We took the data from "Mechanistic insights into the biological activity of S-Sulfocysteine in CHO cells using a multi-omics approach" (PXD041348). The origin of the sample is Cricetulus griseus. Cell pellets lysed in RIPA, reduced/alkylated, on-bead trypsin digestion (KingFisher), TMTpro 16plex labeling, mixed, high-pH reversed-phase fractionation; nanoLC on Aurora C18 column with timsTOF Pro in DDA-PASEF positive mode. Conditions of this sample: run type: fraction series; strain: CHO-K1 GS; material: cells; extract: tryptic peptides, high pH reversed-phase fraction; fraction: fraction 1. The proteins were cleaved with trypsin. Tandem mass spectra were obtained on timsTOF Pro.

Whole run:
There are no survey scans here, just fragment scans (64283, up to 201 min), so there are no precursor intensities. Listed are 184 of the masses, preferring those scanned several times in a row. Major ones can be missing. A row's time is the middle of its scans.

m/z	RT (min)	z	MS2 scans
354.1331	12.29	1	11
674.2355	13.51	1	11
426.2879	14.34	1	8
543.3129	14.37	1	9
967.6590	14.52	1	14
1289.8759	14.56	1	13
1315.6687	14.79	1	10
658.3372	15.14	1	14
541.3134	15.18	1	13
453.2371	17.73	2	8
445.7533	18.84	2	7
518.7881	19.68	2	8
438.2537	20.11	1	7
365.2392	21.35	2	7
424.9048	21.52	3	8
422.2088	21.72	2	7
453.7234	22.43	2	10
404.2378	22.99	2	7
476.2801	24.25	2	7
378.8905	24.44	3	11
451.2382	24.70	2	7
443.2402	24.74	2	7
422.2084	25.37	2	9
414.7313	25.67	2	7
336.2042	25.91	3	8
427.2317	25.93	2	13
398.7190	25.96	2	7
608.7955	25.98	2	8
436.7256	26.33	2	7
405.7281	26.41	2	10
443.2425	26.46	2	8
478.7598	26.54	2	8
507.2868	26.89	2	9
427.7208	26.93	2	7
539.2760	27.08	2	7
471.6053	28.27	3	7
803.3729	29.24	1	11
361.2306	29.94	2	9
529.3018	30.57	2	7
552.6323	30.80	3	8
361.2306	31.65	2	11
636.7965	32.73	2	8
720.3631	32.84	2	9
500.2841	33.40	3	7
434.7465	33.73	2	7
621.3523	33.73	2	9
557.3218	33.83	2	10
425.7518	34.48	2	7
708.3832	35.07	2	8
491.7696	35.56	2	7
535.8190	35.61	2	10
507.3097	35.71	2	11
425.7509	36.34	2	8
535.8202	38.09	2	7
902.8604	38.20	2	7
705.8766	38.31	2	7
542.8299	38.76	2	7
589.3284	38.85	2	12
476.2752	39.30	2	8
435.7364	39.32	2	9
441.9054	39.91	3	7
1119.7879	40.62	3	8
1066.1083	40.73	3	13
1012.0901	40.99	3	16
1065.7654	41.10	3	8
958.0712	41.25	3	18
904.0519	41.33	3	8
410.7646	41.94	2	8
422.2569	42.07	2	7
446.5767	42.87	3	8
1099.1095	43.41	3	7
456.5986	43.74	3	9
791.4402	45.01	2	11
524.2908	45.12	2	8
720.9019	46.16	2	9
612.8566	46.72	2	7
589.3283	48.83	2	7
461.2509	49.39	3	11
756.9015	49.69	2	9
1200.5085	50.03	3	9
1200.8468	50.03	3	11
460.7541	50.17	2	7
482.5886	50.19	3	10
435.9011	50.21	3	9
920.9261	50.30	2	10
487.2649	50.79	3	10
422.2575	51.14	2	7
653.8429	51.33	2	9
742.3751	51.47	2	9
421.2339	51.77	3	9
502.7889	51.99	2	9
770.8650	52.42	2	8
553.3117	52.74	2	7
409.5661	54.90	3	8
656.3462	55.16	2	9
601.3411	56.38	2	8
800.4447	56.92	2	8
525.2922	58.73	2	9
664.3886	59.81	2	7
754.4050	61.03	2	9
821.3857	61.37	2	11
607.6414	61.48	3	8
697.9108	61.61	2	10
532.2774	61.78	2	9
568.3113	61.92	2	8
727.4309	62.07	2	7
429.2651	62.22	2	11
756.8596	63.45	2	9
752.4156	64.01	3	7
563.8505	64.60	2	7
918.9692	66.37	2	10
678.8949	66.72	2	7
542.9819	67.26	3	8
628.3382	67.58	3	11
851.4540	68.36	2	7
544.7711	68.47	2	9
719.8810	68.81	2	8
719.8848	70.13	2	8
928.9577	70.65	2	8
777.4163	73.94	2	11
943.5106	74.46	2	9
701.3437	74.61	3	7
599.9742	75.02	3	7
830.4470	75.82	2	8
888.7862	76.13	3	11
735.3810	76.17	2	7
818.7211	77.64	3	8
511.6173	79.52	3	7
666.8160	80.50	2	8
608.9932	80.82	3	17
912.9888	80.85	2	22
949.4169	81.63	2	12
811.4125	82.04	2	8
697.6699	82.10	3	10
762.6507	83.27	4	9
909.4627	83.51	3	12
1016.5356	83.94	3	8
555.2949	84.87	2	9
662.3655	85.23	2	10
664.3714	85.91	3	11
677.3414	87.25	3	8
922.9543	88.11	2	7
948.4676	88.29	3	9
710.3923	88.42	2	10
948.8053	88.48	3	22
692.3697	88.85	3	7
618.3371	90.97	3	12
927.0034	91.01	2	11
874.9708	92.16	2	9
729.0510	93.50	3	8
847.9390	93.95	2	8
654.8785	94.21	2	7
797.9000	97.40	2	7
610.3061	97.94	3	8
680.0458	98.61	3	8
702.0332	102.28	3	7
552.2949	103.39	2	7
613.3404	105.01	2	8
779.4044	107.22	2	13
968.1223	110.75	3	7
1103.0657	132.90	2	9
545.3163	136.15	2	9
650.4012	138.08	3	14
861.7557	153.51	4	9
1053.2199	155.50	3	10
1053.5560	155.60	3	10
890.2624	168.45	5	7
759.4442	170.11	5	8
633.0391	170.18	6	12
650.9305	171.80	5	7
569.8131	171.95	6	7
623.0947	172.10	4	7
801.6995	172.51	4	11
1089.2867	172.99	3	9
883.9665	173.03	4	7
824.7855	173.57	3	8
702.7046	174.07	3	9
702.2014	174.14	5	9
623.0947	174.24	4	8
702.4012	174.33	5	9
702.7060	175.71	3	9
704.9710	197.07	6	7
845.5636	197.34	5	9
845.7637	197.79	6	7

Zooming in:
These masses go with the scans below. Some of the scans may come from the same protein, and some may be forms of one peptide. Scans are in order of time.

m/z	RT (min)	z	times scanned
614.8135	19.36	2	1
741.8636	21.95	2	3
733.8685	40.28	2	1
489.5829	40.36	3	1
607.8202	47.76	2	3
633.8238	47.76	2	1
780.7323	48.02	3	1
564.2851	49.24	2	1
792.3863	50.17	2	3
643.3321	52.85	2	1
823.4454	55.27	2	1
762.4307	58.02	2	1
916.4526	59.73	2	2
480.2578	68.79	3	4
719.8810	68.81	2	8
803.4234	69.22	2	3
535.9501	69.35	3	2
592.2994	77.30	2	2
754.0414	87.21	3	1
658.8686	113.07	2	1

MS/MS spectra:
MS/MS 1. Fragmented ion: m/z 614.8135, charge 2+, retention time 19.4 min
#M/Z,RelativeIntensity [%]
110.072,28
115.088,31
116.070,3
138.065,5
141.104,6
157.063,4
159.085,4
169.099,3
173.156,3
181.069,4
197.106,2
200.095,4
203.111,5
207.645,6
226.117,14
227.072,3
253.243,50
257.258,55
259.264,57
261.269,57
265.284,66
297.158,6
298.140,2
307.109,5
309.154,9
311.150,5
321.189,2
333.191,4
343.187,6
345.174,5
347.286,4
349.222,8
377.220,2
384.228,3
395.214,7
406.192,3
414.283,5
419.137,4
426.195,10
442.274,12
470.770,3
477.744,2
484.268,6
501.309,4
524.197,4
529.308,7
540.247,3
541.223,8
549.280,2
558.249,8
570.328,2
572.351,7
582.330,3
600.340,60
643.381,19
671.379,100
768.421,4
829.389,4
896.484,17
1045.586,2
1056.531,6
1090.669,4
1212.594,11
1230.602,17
Peak annotations: 110.072 = immonium H, 414.283 = a(1), 426.195 = internal-PQAE, 442.274 = b(1), 484.268 = b(7)^2+, 501.309 = a(2), 529.308 = b(2), 540.247 = y(5)-H2O, 541.223 = y(5)-NH3, 558.249 = y(5), 572.351 = a(3), 582.330 = b(3)-H2O, 600.340 = b(3), 643.381 = a(4), 671.379 = b(4), 768.421 = b(5), 896.484 = b(6)
Proposed sequence: (tmtpro)-HSAAPQAEN
Confidence in the match: secure, 99%
Not ruled out: nothing close

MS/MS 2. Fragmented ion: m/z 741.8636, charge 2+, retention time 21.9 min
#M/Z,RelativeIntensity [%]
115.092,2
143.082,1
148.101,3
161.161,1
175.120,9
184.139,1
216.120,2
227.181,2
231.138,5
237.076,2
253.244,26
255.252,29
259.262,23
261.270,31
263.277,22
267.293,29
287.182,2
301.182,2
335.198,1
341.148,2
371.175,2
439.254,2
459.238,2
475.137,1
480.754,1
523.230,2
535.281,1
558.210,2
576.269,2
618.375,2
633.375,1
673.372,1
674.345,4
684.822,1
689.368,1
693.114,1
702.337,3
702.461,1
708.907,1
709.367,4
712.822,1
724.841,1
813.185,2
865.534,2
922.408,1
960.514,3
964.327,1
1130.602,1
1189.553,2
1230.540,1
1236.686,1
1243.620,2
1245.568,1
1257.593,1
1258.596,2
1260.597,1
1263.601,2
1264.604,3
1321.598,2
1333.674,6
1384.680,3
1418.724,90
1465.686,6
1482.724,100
Peak annotations: 175.120 = y(1), 523.230 = y(4), 922.408 = y(8), 960.514 = b(6), 1482.724 = prec
Proposed sequence: (tmtpro)-QQGVQDSM(ox)NR
Confidence in the match: probable, 90%
Not ruled out: nothing close

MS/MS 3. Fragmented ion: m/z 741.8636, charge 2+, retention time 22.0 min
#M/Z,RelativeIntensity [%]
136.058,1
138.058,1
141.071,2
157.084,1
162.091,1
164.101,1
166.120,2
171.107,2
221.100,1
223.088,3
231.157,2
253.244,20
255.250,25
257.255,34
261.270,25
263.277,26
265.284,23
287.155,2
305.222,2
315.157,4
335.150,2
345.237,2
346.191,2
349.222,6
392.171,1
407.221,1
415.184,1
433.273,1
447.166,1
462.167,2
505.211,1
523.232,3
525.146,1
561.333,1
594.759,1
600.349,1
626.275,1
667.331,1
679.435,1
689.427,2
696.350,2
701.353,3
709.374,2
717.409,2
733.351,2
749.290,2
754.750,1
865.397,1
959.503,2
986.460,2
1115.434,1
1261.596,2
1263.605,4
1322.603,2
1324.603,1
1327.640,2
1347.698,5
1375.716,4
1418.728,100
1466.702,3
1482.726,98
Peak annotations: 433.273 = b(1), 505.211 = y(4)-H2O, 523.232 = y(4), 561.333 = b(2), 600.349 = b(3)-H2O, 733.351 = prec-NH3^2+, 749.290 = y(6)-NH3, 865.397 = y(7), 1482.726 = prec
Proposed sequence: (tmtpro)-QQGVQDSM(ox)NR
Confidence in the match: probable, 90%
Not ruled out: nothing close

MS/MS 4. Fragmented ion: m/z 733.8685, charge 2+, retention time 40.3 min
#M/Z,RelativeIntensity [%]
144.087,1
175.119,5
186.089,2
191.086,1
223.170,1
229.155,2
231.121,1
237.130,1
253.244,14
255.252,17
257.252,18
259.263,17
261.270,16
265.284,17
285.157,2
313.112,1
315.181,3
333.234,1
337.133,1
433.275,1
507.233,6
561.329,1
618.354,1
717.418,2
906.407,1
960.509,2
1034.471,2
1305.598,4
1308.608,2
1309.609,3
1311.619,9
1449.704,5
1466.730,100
Relative to scan 2, this peptide measures about 15.99 Da lighter. The peaks in common include scan 2's b(6) and y(1). Moved by the same mass: scan 2's y(4) to 507.233, y(8) to 906.407.
Peak annotations: 175.119 = y(1), 433.275 = b(1), 507.233 = y(4), 561.329 = b(2), 618.354 = b(3), 717.418 = b(4), 906.407 = y(8), 960.509 = b(6), 1034.471 = y(9), 1466.730 = prec
Proposed sequence: (tmtpro)-QQGVQDSMNR
Confidence in the match: probable, 90%
Not ruled out: nothing close

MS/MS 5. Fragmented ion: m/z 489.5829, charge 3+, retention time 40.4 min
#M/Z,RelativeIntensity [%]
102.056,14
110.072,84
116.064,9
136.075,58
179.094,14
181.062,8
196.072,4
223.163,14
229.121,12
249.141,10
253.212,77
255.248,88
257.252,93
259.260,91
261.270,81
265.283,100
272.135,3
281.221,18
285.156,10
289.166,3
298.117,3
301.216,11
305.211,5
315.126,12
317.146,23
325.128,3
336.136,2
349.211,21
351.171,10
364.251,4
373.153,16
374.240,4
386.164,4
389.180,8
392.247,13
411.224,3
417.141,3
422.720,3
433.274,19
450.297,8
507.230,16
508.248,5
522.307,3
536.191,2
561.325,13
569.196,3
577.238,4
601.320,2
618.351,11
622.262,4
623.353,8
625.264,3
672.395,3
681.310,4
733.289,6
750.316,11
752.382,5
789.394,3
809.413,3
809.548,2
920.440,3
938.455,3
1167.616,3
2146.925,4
Same neutral mass as scan 4, in a different charge state and at about the same time. Recurring here: scan 4's b(1), b(2), b(3) and y(4).
Peak annotations: 272.135 = y(2)-NH3, 289.166 = y(2), 305.211 = cleaved tag, 433.274 = b(1), 507.230 = y(4), 561.325 = b(2), 601.320 = b(3)-NH3, 618.351 = b(3), 622.262 = y(5), 733.289 = y(6)-NH3, 750.316 = y(6)
Proposed sequence: (tmtpro)-QQGVQDSMNR
Confidence in the match: probable, 90%
Not ruled out: nothing close

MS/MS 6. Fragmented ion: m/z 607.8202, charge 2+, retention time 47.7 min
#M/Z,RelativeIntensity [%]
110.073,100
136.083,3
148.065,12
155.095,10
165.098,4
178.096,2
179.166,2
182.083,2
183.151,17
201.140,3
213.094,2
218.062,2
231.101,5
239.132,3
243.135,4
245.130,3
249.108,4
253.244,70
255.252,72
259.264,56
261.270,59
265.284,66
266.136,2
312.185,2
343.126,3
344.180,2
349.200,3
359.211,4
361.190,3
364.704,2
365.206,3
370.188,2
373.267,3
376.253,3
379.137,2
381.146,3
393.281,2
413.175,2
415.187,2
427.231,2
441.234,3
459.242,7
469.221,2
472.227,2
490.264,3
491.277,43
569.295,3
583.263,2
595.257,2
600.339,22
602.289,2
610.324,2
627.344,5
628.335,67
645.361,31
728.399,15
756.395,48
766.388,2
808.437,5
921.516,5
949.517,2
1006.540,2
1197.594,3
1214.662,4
Peak annotations: 110.073 = immonium H, 231.101 = y(2)-H2O, 249.108 = y(2), 344.180 = y(3)-H2O, 370.188 = b(4)-NH3^2+, 376.253 = b(1), 427.231 = b(5)^2+, 441.234 = y(4)-H2O, 459.242 = y(4), 491.277 = b(2), 569.295 = y(5)-H2O, 600.339 = a(3), 610.324 = b(3)-H2O, 628.335 = b(3), 728.399 = a(4), 756.395 = b(4), 949.517 = b(6)-NH3
Proposed sequence: (tmtpro)-ADHQPLTE
Confidence in the match: secure, 98%
Not ruled out: nothing close

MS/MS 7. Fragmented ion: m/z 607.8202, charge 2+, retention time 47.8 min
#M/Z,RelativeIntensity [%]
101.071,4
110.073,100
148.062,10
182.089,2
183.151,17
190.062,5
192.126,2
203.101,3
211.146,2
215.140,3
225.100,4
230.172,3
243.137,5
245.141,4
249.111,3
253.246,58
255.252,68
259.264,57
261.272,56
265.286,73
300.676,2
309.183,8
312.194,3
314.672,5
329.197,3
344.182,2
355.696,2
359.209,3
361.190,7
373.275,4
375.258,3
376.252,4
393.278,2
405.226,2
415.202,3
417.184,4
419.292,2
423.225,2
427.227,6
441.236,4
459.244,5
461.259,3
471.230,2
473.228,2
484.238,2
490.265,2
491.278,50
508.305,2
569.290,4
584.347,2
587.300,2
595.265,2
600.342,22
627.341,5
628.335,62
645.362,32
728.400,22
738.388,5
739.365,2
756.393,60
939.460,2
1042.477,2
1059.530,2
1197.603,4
The same precursor as scan 6 and at about the same time. Shared peaks include that scan's b(1), b(2), b(3), b(4), b(5)^2+, y(2) and y(4).
Peak annotations: 101.071 = immonium Q, 110.073 = immonium H, 148.062 = y(1), 215.140 = internal-LT, 249.111 = y(2), 312.194 = internal-PLT, 344.182 = y(3)-H2O, 376.252 = b(1), 427.227 = b(5)^2+, 441.236 = y(4)-H2O, 459.244 = y(4), 491.278 = b(2), 569.290 = y(5)-H2O, 587.300 = y(5), 600.342 = a(3), 628.335 = b(3), 728.400 = a(4), 738.388 = b(4)-H2O, 739.365 = b(4)-NH3, 756.393 = b(4)
Proposed sequence: (tmtpro)-ADHQPLTE
Confidence in the match: secure, 99%
Not ruled out: nothing close

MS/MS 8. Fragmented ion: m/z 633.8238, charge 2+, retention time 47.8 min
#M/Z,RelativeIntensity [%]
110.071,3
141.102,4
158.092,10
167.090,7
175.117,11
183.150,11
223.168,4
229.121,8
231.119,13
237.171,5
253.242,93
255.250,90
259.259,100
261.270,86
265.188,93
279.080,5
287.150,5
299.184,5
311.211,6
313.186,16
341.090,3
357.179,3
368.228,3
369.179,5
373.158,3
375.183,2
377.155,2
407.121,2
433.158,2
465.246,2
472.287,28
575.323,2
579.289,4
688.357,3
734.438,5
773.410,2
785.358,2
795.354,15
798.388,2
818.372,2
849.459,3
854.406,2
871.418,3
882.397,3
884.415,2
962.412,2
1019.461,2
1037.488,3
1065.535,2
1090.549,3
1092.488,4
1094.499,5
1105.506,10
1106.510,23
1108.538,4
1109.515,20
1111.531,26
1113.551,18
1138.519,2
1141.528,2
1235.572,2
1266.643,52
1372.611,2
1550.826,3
Peak annotations: 158.092 = y(1)-NH3, 175.117 = y(1), 368.228 = y(3)-NH3, 465.246 = b(1), 472.287 = y(4), 579.289 = b(2), 688.357 = y(6), 795.354 = b(4), 882.397 = b(5), 962.412 = b(6)-NH3, 1266.643 = prec
Proposed sequence: (tmtpro)-C(cam)NTDSPLR
Confidence in the match: uncertain, 55%
Not ruled out: nothing close

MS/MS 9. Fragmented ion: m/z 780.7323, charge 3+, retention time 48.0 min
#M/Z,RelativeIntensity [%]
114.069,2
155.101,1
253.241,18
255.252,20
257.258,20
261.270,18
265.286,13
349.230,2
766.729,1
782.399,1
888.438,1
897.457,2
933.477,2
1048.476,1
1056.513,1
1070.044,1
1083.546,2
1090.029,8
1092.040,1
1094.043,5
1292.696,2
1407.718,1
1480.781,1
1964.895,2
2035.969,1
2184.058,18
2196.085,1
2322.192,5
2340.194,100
Peak annotations: 888.438 = y(13)-NH3^2+, 933.477 = b(6), 1048.476 = b(7), 1083.546 = b(15)^2+, 1292.696 = y(9), 1407.718 = y(10), 1480.781 = b(8), 1964.895 = y(15)
Proposed sequence: (tmtpro)-AGDQQEDK(tmtpro)GPTEETAR
Confidence in the match: probable, 90%
Not ruled out: nothing close

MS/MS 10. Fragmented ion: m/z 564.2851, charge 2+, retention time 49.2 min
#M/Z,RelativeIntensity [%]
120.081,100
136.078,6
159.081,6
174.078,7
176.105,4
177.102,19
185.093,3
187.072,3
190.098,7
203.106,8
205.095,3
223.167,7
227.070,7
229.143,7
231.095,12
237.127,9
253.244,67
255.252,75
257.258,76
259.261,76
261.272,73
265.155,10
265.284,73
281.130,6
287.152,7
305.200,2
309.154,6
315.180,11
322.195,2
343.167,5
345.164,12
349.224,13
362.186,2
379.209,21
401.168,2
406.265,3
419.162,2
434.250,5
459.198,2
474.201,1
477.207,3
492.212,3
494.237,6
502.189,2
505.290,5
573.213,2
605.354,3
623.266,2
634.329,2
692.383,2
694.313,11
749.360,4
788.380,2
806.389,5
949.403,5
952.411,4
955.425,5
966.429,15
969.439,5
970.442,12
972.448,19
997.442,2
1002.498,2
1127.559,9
Peak annotations: 120.081 = immonium F, 362.186 = y(3)-NH3, 379.209 = y(3), 406.265 = a(1), 434.250 = b(1), 477.207 = y(4)-NH3, 494.237 = y(4), 505.290 = b(2), 623.266 = y(5), 634.329 = b(3), 694.313 = y(6), 749.360 = b(4), 788.380 = b(5)-H2O, 806.389 = b(5), 1127.559 = prec
Proposed sequence: (tmtpro)-EAEDGFR
Confidence in the match: secure, 98%
Not ruled out: nothing close

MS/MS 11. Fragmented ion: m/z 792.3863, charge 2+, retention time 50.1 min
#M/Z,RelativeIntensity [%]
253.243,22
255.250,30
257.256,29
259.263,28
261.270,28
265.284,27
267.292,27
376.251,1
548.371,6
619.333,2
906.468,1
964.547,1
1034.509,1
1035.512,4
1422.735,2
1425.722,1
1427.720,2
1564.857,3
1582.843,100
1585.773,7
Peak annotations: no ion series assigned
Proposed sequence: (tmtpro)-QSMAQAEEETR
Confidence in the match: uncertain, 60%
Not ruled out: nothing close

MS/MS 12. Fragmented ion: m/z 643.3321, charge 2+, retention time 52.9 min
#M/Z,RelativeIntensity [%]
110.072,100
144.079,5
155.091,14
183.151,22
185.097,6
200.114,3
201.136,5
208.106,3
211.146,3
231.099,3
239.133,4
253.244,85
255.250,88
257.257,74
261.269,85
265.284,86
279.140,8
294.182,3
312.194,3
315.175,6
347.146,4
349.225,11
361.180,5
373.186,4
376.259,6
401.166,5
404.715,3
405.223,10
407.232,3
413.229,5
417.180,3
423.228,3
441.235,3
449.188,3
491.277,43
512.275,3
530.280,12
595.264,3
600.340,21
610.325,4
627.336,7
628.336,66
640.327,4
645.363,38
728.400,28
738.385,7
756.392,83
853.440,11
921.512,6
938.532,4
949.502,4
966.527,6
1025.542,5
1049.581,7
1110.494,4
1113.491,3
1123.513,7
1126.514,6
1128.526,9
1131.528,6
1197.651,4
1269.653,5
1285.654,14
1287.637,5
Compared with scan 6, this peptide measures about 71.02 Da heavier. The peaks in common include that scan's b(2), b(3) and b(4).
Peak annotations: 110.072 = immonium H, 441.235 = internal-PLTE, 491.277 = b(2), 512.275 = y(5)-H2O, 530.280 = y(5), 600.340 = a(3), 610.325 = b(3)-H2O, 628.336 = b(3), 640.327 = y(6)-H2O, 728.400 = a(4), 738.385 = b(4)-H2O, 756.392 = b(4), 853.440 = b(5), 938.532 = a(6), 949.502 = b(6)-NH3, 966.527 = b(6)
Proposed sequence: (tmtpro)-ADHQPLTEA
Confidence in the match: probable, 90%
Not ruled out: nothing close

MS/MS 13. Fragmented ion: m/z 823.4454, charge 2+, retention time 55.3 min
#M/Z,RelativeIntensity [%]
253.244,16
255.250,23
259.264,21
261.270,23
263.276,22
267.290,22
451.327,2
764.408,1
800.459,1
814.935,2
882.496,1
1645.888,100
Peak annotations: 451.327 = y(1), 764.408 = b(5), 814.935 = prec-NH3^2+, 882.496 = y(5), 1645.888 = prec
Proposed sequence: (tmtpro)-GSSIDSSEQK(tmtpro)
Confidence in the match: uncertain, 60%
Not ruled out: nothing close

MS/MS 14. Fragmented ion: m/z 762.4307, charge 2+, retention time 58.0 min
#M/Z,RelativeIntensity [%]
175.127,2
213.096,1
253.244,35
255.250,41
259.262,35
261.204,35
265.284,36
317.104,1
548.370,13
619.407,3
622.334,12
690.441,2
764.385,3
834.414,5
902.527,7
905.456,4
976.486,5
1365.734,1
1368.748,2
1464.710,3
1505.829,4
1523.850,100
Peak annotations: 548.370 = y(2), 619.407 = y(3), 622.334 = b(3), 690.441 = y(4), 834.414 = b(5), 902.527 = y(6), 905.456 = b(6), 976.486 = b(7), 1523.850 = prec
Proposed sequence: (tmtpro)-TTDPDAAPK(tmtpro)
Confidence in the match: probable, 90%
Not ruled out: nothing close

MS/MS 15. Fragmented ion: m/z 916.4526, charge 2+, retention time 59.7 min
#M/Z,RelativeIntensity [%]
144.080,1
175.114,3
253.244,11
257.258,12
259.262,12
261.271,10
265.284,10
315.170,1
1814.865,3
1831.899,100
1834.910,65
Peak annotations: 1831.899 = prec
Proposed sequence: (tmtpro)-QLSQGSEEYETTR
Confidence in the match: uncertain, 60%
Not ruled out: nothing close

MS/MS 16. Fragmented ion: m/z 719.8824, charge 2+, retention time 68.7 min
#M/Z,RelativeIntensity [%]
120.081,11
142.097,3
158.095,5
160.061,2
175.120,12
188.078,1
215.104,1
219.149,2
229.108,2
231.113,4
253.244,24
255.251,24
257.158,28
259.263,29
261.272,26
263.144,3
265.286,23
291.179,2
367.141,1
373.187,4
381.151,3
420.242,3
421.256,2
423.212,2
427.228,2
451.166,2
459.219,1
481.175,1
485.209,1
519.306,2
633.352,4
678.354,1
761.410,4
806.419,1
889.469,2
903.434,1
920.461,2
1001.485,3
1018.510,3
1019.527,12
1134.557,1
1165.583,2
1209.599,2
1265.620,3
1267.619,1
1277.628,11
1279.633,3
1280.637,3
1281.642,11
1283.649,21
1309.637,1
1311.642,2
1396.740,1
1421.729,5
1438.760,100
Peak annotations: 120.081 = immonium F, 158.095 = y(1)-NH3, 175.120 = y(1), 257.158 = y(2)-NH3, 420.242 = b(1), 421.256 = y(3), 519.306 = b(2), 633.352 = b(3), 678.354 = y(5), 761.410 = b(4), 806.419 = y(6), 889.469 = b(5), 903.434 = y(7)-NH3, 920.461 = y(7), 1001.485 = b(6)-NH3, 1018.510 = b(6), 1019.527 = y(8), 1165.583 = b(7), 1438.760 = prec
Proposed sequence: (tmtpro)-DVNQQEFVR
Confidence in the match: secure, 99%
Not ruled out: nothing close

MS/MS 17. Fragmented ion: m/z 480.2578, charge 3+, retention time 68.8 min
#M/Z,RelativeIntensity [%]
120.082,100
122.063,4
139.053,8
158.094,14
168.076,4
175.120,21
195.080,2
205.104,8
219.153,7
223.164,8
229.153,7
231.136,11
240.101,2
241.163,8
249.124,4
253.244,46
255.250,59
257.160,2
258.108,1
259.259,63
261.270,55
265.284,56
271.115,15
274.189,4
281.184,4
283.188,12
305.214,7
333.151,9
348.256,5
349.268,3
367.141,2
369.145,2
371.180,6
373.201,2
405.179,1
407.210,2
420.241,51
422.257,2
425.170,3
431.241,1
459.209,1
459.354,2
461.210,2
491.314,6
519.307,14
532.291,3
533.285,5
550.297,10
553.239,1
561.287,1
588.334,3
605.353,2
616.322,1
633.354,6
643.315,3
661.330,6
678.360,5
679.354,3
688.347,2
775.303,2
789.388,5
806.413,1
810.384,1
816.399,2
The same neutral mass as scan 16, in a different charge state and at about the same time. Recurring here: scan 16's b(1), b(2), b(3), y(1), y(5) and y(6).
Peak annotations: 120.082 = immonium F, 158.094 = y(1)-NH3, 175.120 = y(1), 257.160 = y(2)-NH3, 274.189 = y(2), 305.214 = cleaved tag, 405.179 = internal-QEF, 420.241 = b(1), 491.314 = a(2), 519.307 = b(2), 532.291 = y(4)-H2O, 550.297 = y(4), 605.353 = a(3), 616.322 = b(3)-NH3, 633.354 = b(3), 661.330 = y(5)-NH3, 678.360 = y(5), 789.388 = y(6)-NH3, 806.413 = y(6)
Proposed sequence: (tmtpro)-DVNQQEFVR
Confidence in the match: secure, 99%
Not ruled out: nothing close

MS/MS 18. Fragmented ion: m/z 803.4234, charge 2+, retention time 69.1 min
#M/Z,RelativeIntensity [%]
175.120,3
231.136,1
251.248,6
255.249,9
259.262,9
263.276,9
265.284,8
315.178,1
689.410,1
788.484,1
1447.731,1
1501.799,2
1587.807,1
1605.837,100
Peak annotations: 175.120 = y(1), 689.410 = b(4), 788.484 = b(5), 1605.837 = prec
Proposed sequence: (tmtpro)-EAALVQQEEER
Confidence in the match: probable, 90%
Not ruled out: nothing close

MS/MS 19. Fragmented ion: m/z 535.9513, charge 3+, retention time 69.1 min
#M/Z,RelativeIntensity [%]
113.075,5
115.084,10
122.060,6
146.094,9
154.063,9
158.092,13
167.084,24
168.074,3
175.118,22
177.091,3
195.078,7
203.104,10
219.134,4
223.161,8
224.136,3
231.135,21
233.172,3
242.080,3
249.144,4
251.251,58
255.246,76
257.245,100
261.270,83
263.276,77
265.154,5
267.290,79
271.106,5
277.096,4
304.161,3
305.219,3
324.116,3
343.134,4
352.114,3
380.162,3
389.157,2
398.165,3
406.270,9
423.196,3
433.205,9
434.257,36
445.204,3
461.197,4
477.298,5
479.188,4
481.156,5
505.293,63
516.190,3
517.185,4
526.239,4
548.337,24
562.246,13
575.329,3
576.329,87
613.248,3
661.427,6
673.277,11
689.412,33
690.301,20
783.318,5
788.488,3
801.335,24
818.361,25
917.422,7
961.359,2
The same neutral mass as scan 18, at another charge and at about the same time. Recurring here: that scan's b(4), b(5) and y(1).
Peak annotations: 158.092 = y(1)-NH3, 175.118 = y(1), 304.161 = y(2), 433.205 = y(3), 434.257 = b(1), 477.298 = a(2), 505.293 = b(2), 516.190 = internal-QEEE, 548.337 = a(3), 562.246 = y(4), 576.329 = b(3), 673.277 = y(5)-NH3, 689.412 = b(4), 690.301 = y(5), 788.488 = b(5), 801.335 = y(6)-NH3, 818.361 = y(6), 917.422 = y(7)
Proposed sequence: (tmtpro)-EAALVQQEEER
Confidence in the match: secure, 99%
Not ruled out: nothing close

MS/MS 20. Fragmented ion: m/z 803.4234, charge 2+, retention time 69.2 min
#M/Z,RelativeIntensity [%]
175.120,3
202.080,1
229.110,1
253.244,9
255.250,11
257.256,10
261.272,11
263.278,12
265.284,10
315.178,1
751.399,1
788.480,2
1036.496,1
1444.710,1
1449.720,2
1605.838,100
Peak annotations: 175.120 = y(1), 788.480 = b(5), 1605.838 = prec
Proposed sequence: (tmtpro)-EAALVQQEEER
Confidence in the match: uncertain, 60%
Not ruled out: nothing close

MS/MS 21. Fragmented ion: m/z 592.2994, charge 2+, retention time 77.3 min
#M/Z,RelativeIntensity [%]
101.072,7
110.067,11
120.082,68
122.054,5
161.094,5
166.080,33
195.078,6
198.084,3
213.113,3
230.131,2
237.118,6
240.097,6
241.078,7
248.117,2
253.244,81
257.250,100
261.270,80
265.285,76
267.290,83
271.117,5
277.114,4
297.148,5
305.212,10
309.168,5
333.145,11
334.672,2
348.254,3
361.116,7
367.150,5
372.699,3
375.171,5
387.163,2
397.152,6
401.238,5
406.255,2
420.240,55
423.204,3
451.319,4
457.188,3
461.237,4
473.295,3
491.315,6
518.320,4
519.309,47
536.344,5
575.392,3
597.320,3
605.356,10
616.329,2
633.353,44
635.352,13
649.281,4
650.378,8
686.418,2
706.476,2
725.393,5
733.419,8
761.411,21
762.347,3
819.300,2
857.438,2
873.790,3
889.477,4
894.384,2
Relative to scan 16, the neutral mass is about 255.17 Da lighter. Recurring here: scan 16's b(1), b(2), b(3), b(4) and b(5).
Peak annotations: 101.072 = immonium Q, 120.082 = immonium F, 305.212 = cleaved tag, 420.240 = b(1), 491.315 = a(2), 519.309 = b(2), 605.356 = a(3), 616.329 = b(3)-NH3, 633.353 = b(3), 733.419 = a(4), 761.411 = b(4), 889.477 = b(5)
Proposed sequence: (tmtpro)-DVNQQEF
Confidence in the match: probable, 90%
Not ruled out: nothing close

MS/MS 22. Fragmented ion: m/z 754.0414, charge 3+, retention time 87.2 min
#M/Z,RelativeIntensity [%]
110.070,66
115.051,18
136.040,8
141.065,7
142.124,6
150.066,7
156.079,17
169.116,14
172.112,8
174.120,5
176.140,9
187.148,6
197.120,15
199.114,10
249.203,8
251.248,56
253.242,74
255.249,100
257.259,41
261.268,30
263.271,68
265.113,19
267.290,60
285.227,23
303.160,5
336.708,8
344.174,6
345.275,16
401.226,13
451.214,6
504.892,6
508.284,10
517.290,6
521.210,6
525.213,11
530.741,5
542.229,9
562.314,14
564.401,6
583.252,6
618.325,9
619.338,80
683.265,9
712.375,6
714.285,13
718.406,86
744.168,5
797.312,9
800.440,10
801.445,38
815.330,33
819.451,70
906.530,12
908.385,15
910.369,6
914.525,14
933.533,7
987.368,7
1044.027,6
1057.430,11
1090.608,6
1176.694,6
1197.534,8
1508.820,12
Peak annotations: 110.070 = immonium H, 115.051 = y(1)-H2O, 525.213 = y(5)-NH3, 542.229 = y(5), 562.314 = b(3), 619.338 = b(4), 714.285 = y(7), 718.406 = b(5), 797.312 = y(8)-H2O, 801.445 = b(6)-H2O, 815.330 = y(8), 819.451 = b(6), 914.525 = b(7)-H2O, 1057.430 = y(10), 1090.608 = b(9)
Proposed sequence: (tmtpro)-AADGVTLTGINQTGDHSGQN
Confidence in the match: probable, 90%
Not ruled out: nothing close

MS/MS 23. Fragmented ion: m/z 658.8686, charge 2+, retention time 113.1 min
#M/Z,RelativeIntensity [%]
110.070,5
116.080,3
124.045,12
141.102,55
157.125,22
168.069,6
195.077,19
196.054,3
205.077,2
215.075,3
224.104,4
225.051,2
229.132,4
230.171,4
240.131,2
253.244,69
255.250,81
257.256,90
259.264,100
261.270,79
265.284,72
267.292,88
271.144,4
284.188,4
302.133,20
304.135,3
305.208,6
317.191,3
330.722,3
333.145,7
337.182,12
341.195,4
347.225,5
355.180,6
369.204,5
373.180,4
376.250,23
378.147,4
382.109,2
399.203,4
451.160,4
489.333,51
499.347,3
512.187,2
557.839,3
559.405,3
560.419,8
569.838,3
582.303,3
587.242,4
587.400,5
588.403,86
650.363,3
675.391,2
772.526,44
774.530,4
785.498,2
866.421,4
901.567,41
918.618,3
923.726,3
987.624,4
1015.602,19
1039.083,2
Peak annotations: 302.133 = y(3), 376.250 = b(1), 489.333 = b(2), 588.403 = b(3), 650.363 = prec-NH3^2+, 772.526 = b(5), 901.567 = b(6), 1015.602 = b(7)
Proposed sequence: (tmtpro)-AIVAIENPAD
Confidence in the match: secure, 98%
Not ruled out: nothing close

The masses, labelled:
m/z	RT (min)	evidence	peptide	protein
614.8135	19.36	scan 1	(tmtpro)-HSAAPQAEN	Spliceosome associated factor 3, U4/U6 recycling protein (A0A9J7FYV1)
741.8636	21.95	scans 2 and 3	(tmtpro)-QQGVQDSM(ox)NR	Trim25
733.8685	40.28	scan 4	(tmtpro)-QQGVQDSMNR	Trim25
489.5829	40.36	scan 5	(tmtpro)-QQGVQDSMNR	Trim25
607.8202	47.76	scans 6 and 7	(tmtpro)-ADHQPLTE	Rpsa
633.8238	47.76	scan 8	(tmtpro)-C(cam)NTDSPLR (uncertain)	Rpsa, if the peptide is right
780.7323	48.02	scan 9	(tmtpro)-AGDQQEDK(tmtpro)GPTEETAR	Mitotic checkpoint serine/threonine-protein kinase BUB1 beta (G3IN79)
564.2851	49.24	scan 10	(tmtpro)-EAEDGFR	Pacsin2
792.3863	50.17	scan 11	(tmtpro)-QSMAQAEEETR (uncertain)	Ell, if the peptide is right
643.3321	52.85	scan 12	(tmtpro)-ADHQPLTEA	Rpsa
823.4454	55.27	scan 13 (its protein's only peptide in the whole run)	(tmtpro)-GSSIDSSEQK(tmtpro) (uncertain)	Arhgap12, if the peptide is right (rests on one peptide)
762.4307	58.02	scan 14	(tmtpro)-TTDPDAAPK(tmtpro)	Trim25
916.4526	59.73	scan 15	(tmtpro)-QLSQGSEEYETTR (uncertain)	Ell, if the peptide is right
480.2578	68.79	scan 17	(tmtpro)-DVNQQEFVR	Small ribosomal subunit protein eS19 (A0A061HVT8)
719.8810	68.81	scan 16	(tmtpro)-DVNQQEFVR	Small ribosomal subunit protein eS19 (A0A061HVT8)
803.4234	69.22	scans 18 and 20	(tmtpro)-EAALVQQEEER	Spliceosome associated factor 3, U4/U6 recycling protein (A0A9J7FYV1)
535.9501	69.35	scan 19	(tmtpro)-EAALVQQEEER	Spliceosome associated factor 3, U4/U6 recycling protein (A0A9J7FYV1)
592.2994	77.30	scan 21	(tmtpro)-DVNQQEF	Small ribosomal subunit protein eS19 (A0A061HVT8)
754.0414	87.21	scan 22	(tmtpro)-AADGVTLTGINQTGDHSGQN	Pacsin2
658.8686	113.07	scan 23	(tmtpro)-AIVAIENPAD	Rpsa

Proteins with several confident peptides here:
- Scans 1, 18 and 19: 2 peptides of Spliceosome associated factor 3, U4/U6 recycling protein (LOC100762447, A0A9J7FYV1). These scans cover residues 606-616 and 941-949 of its 980 residues. Scan 20 may belong here too.
- Scans 2, 3, 4, 5 and 14: 2 peptides of E3 ubiquitin/ISG15 ligase TRIM25 (Trim25, A0A8C2M594). These scans cover residues 223-232 and 421-429 of its 635 residues.
- Scans 6, 7, 12 and 23: 3 peptides of Small ribosomal subunit protein uS2 (Rpsa, P38982). These scans cover residues 64-73 and 129-137 of its 295 residues. Scan 8 may belong here too.
- Scans 10 and 22: 2 peptides of Protein kinase C and casein kinase substrate in neurons 2 (Pacsin2, A0A8C2MPA4). These scans cover residues 133-139 and 320-339 of its 485 residues.
- Scans 16, 17 and 21: 2 peptides of Small ribosomal subunit protein eS19 (LOC113830751, A0A061HVT8). These scans cover residues 8-16 of its 145 residues.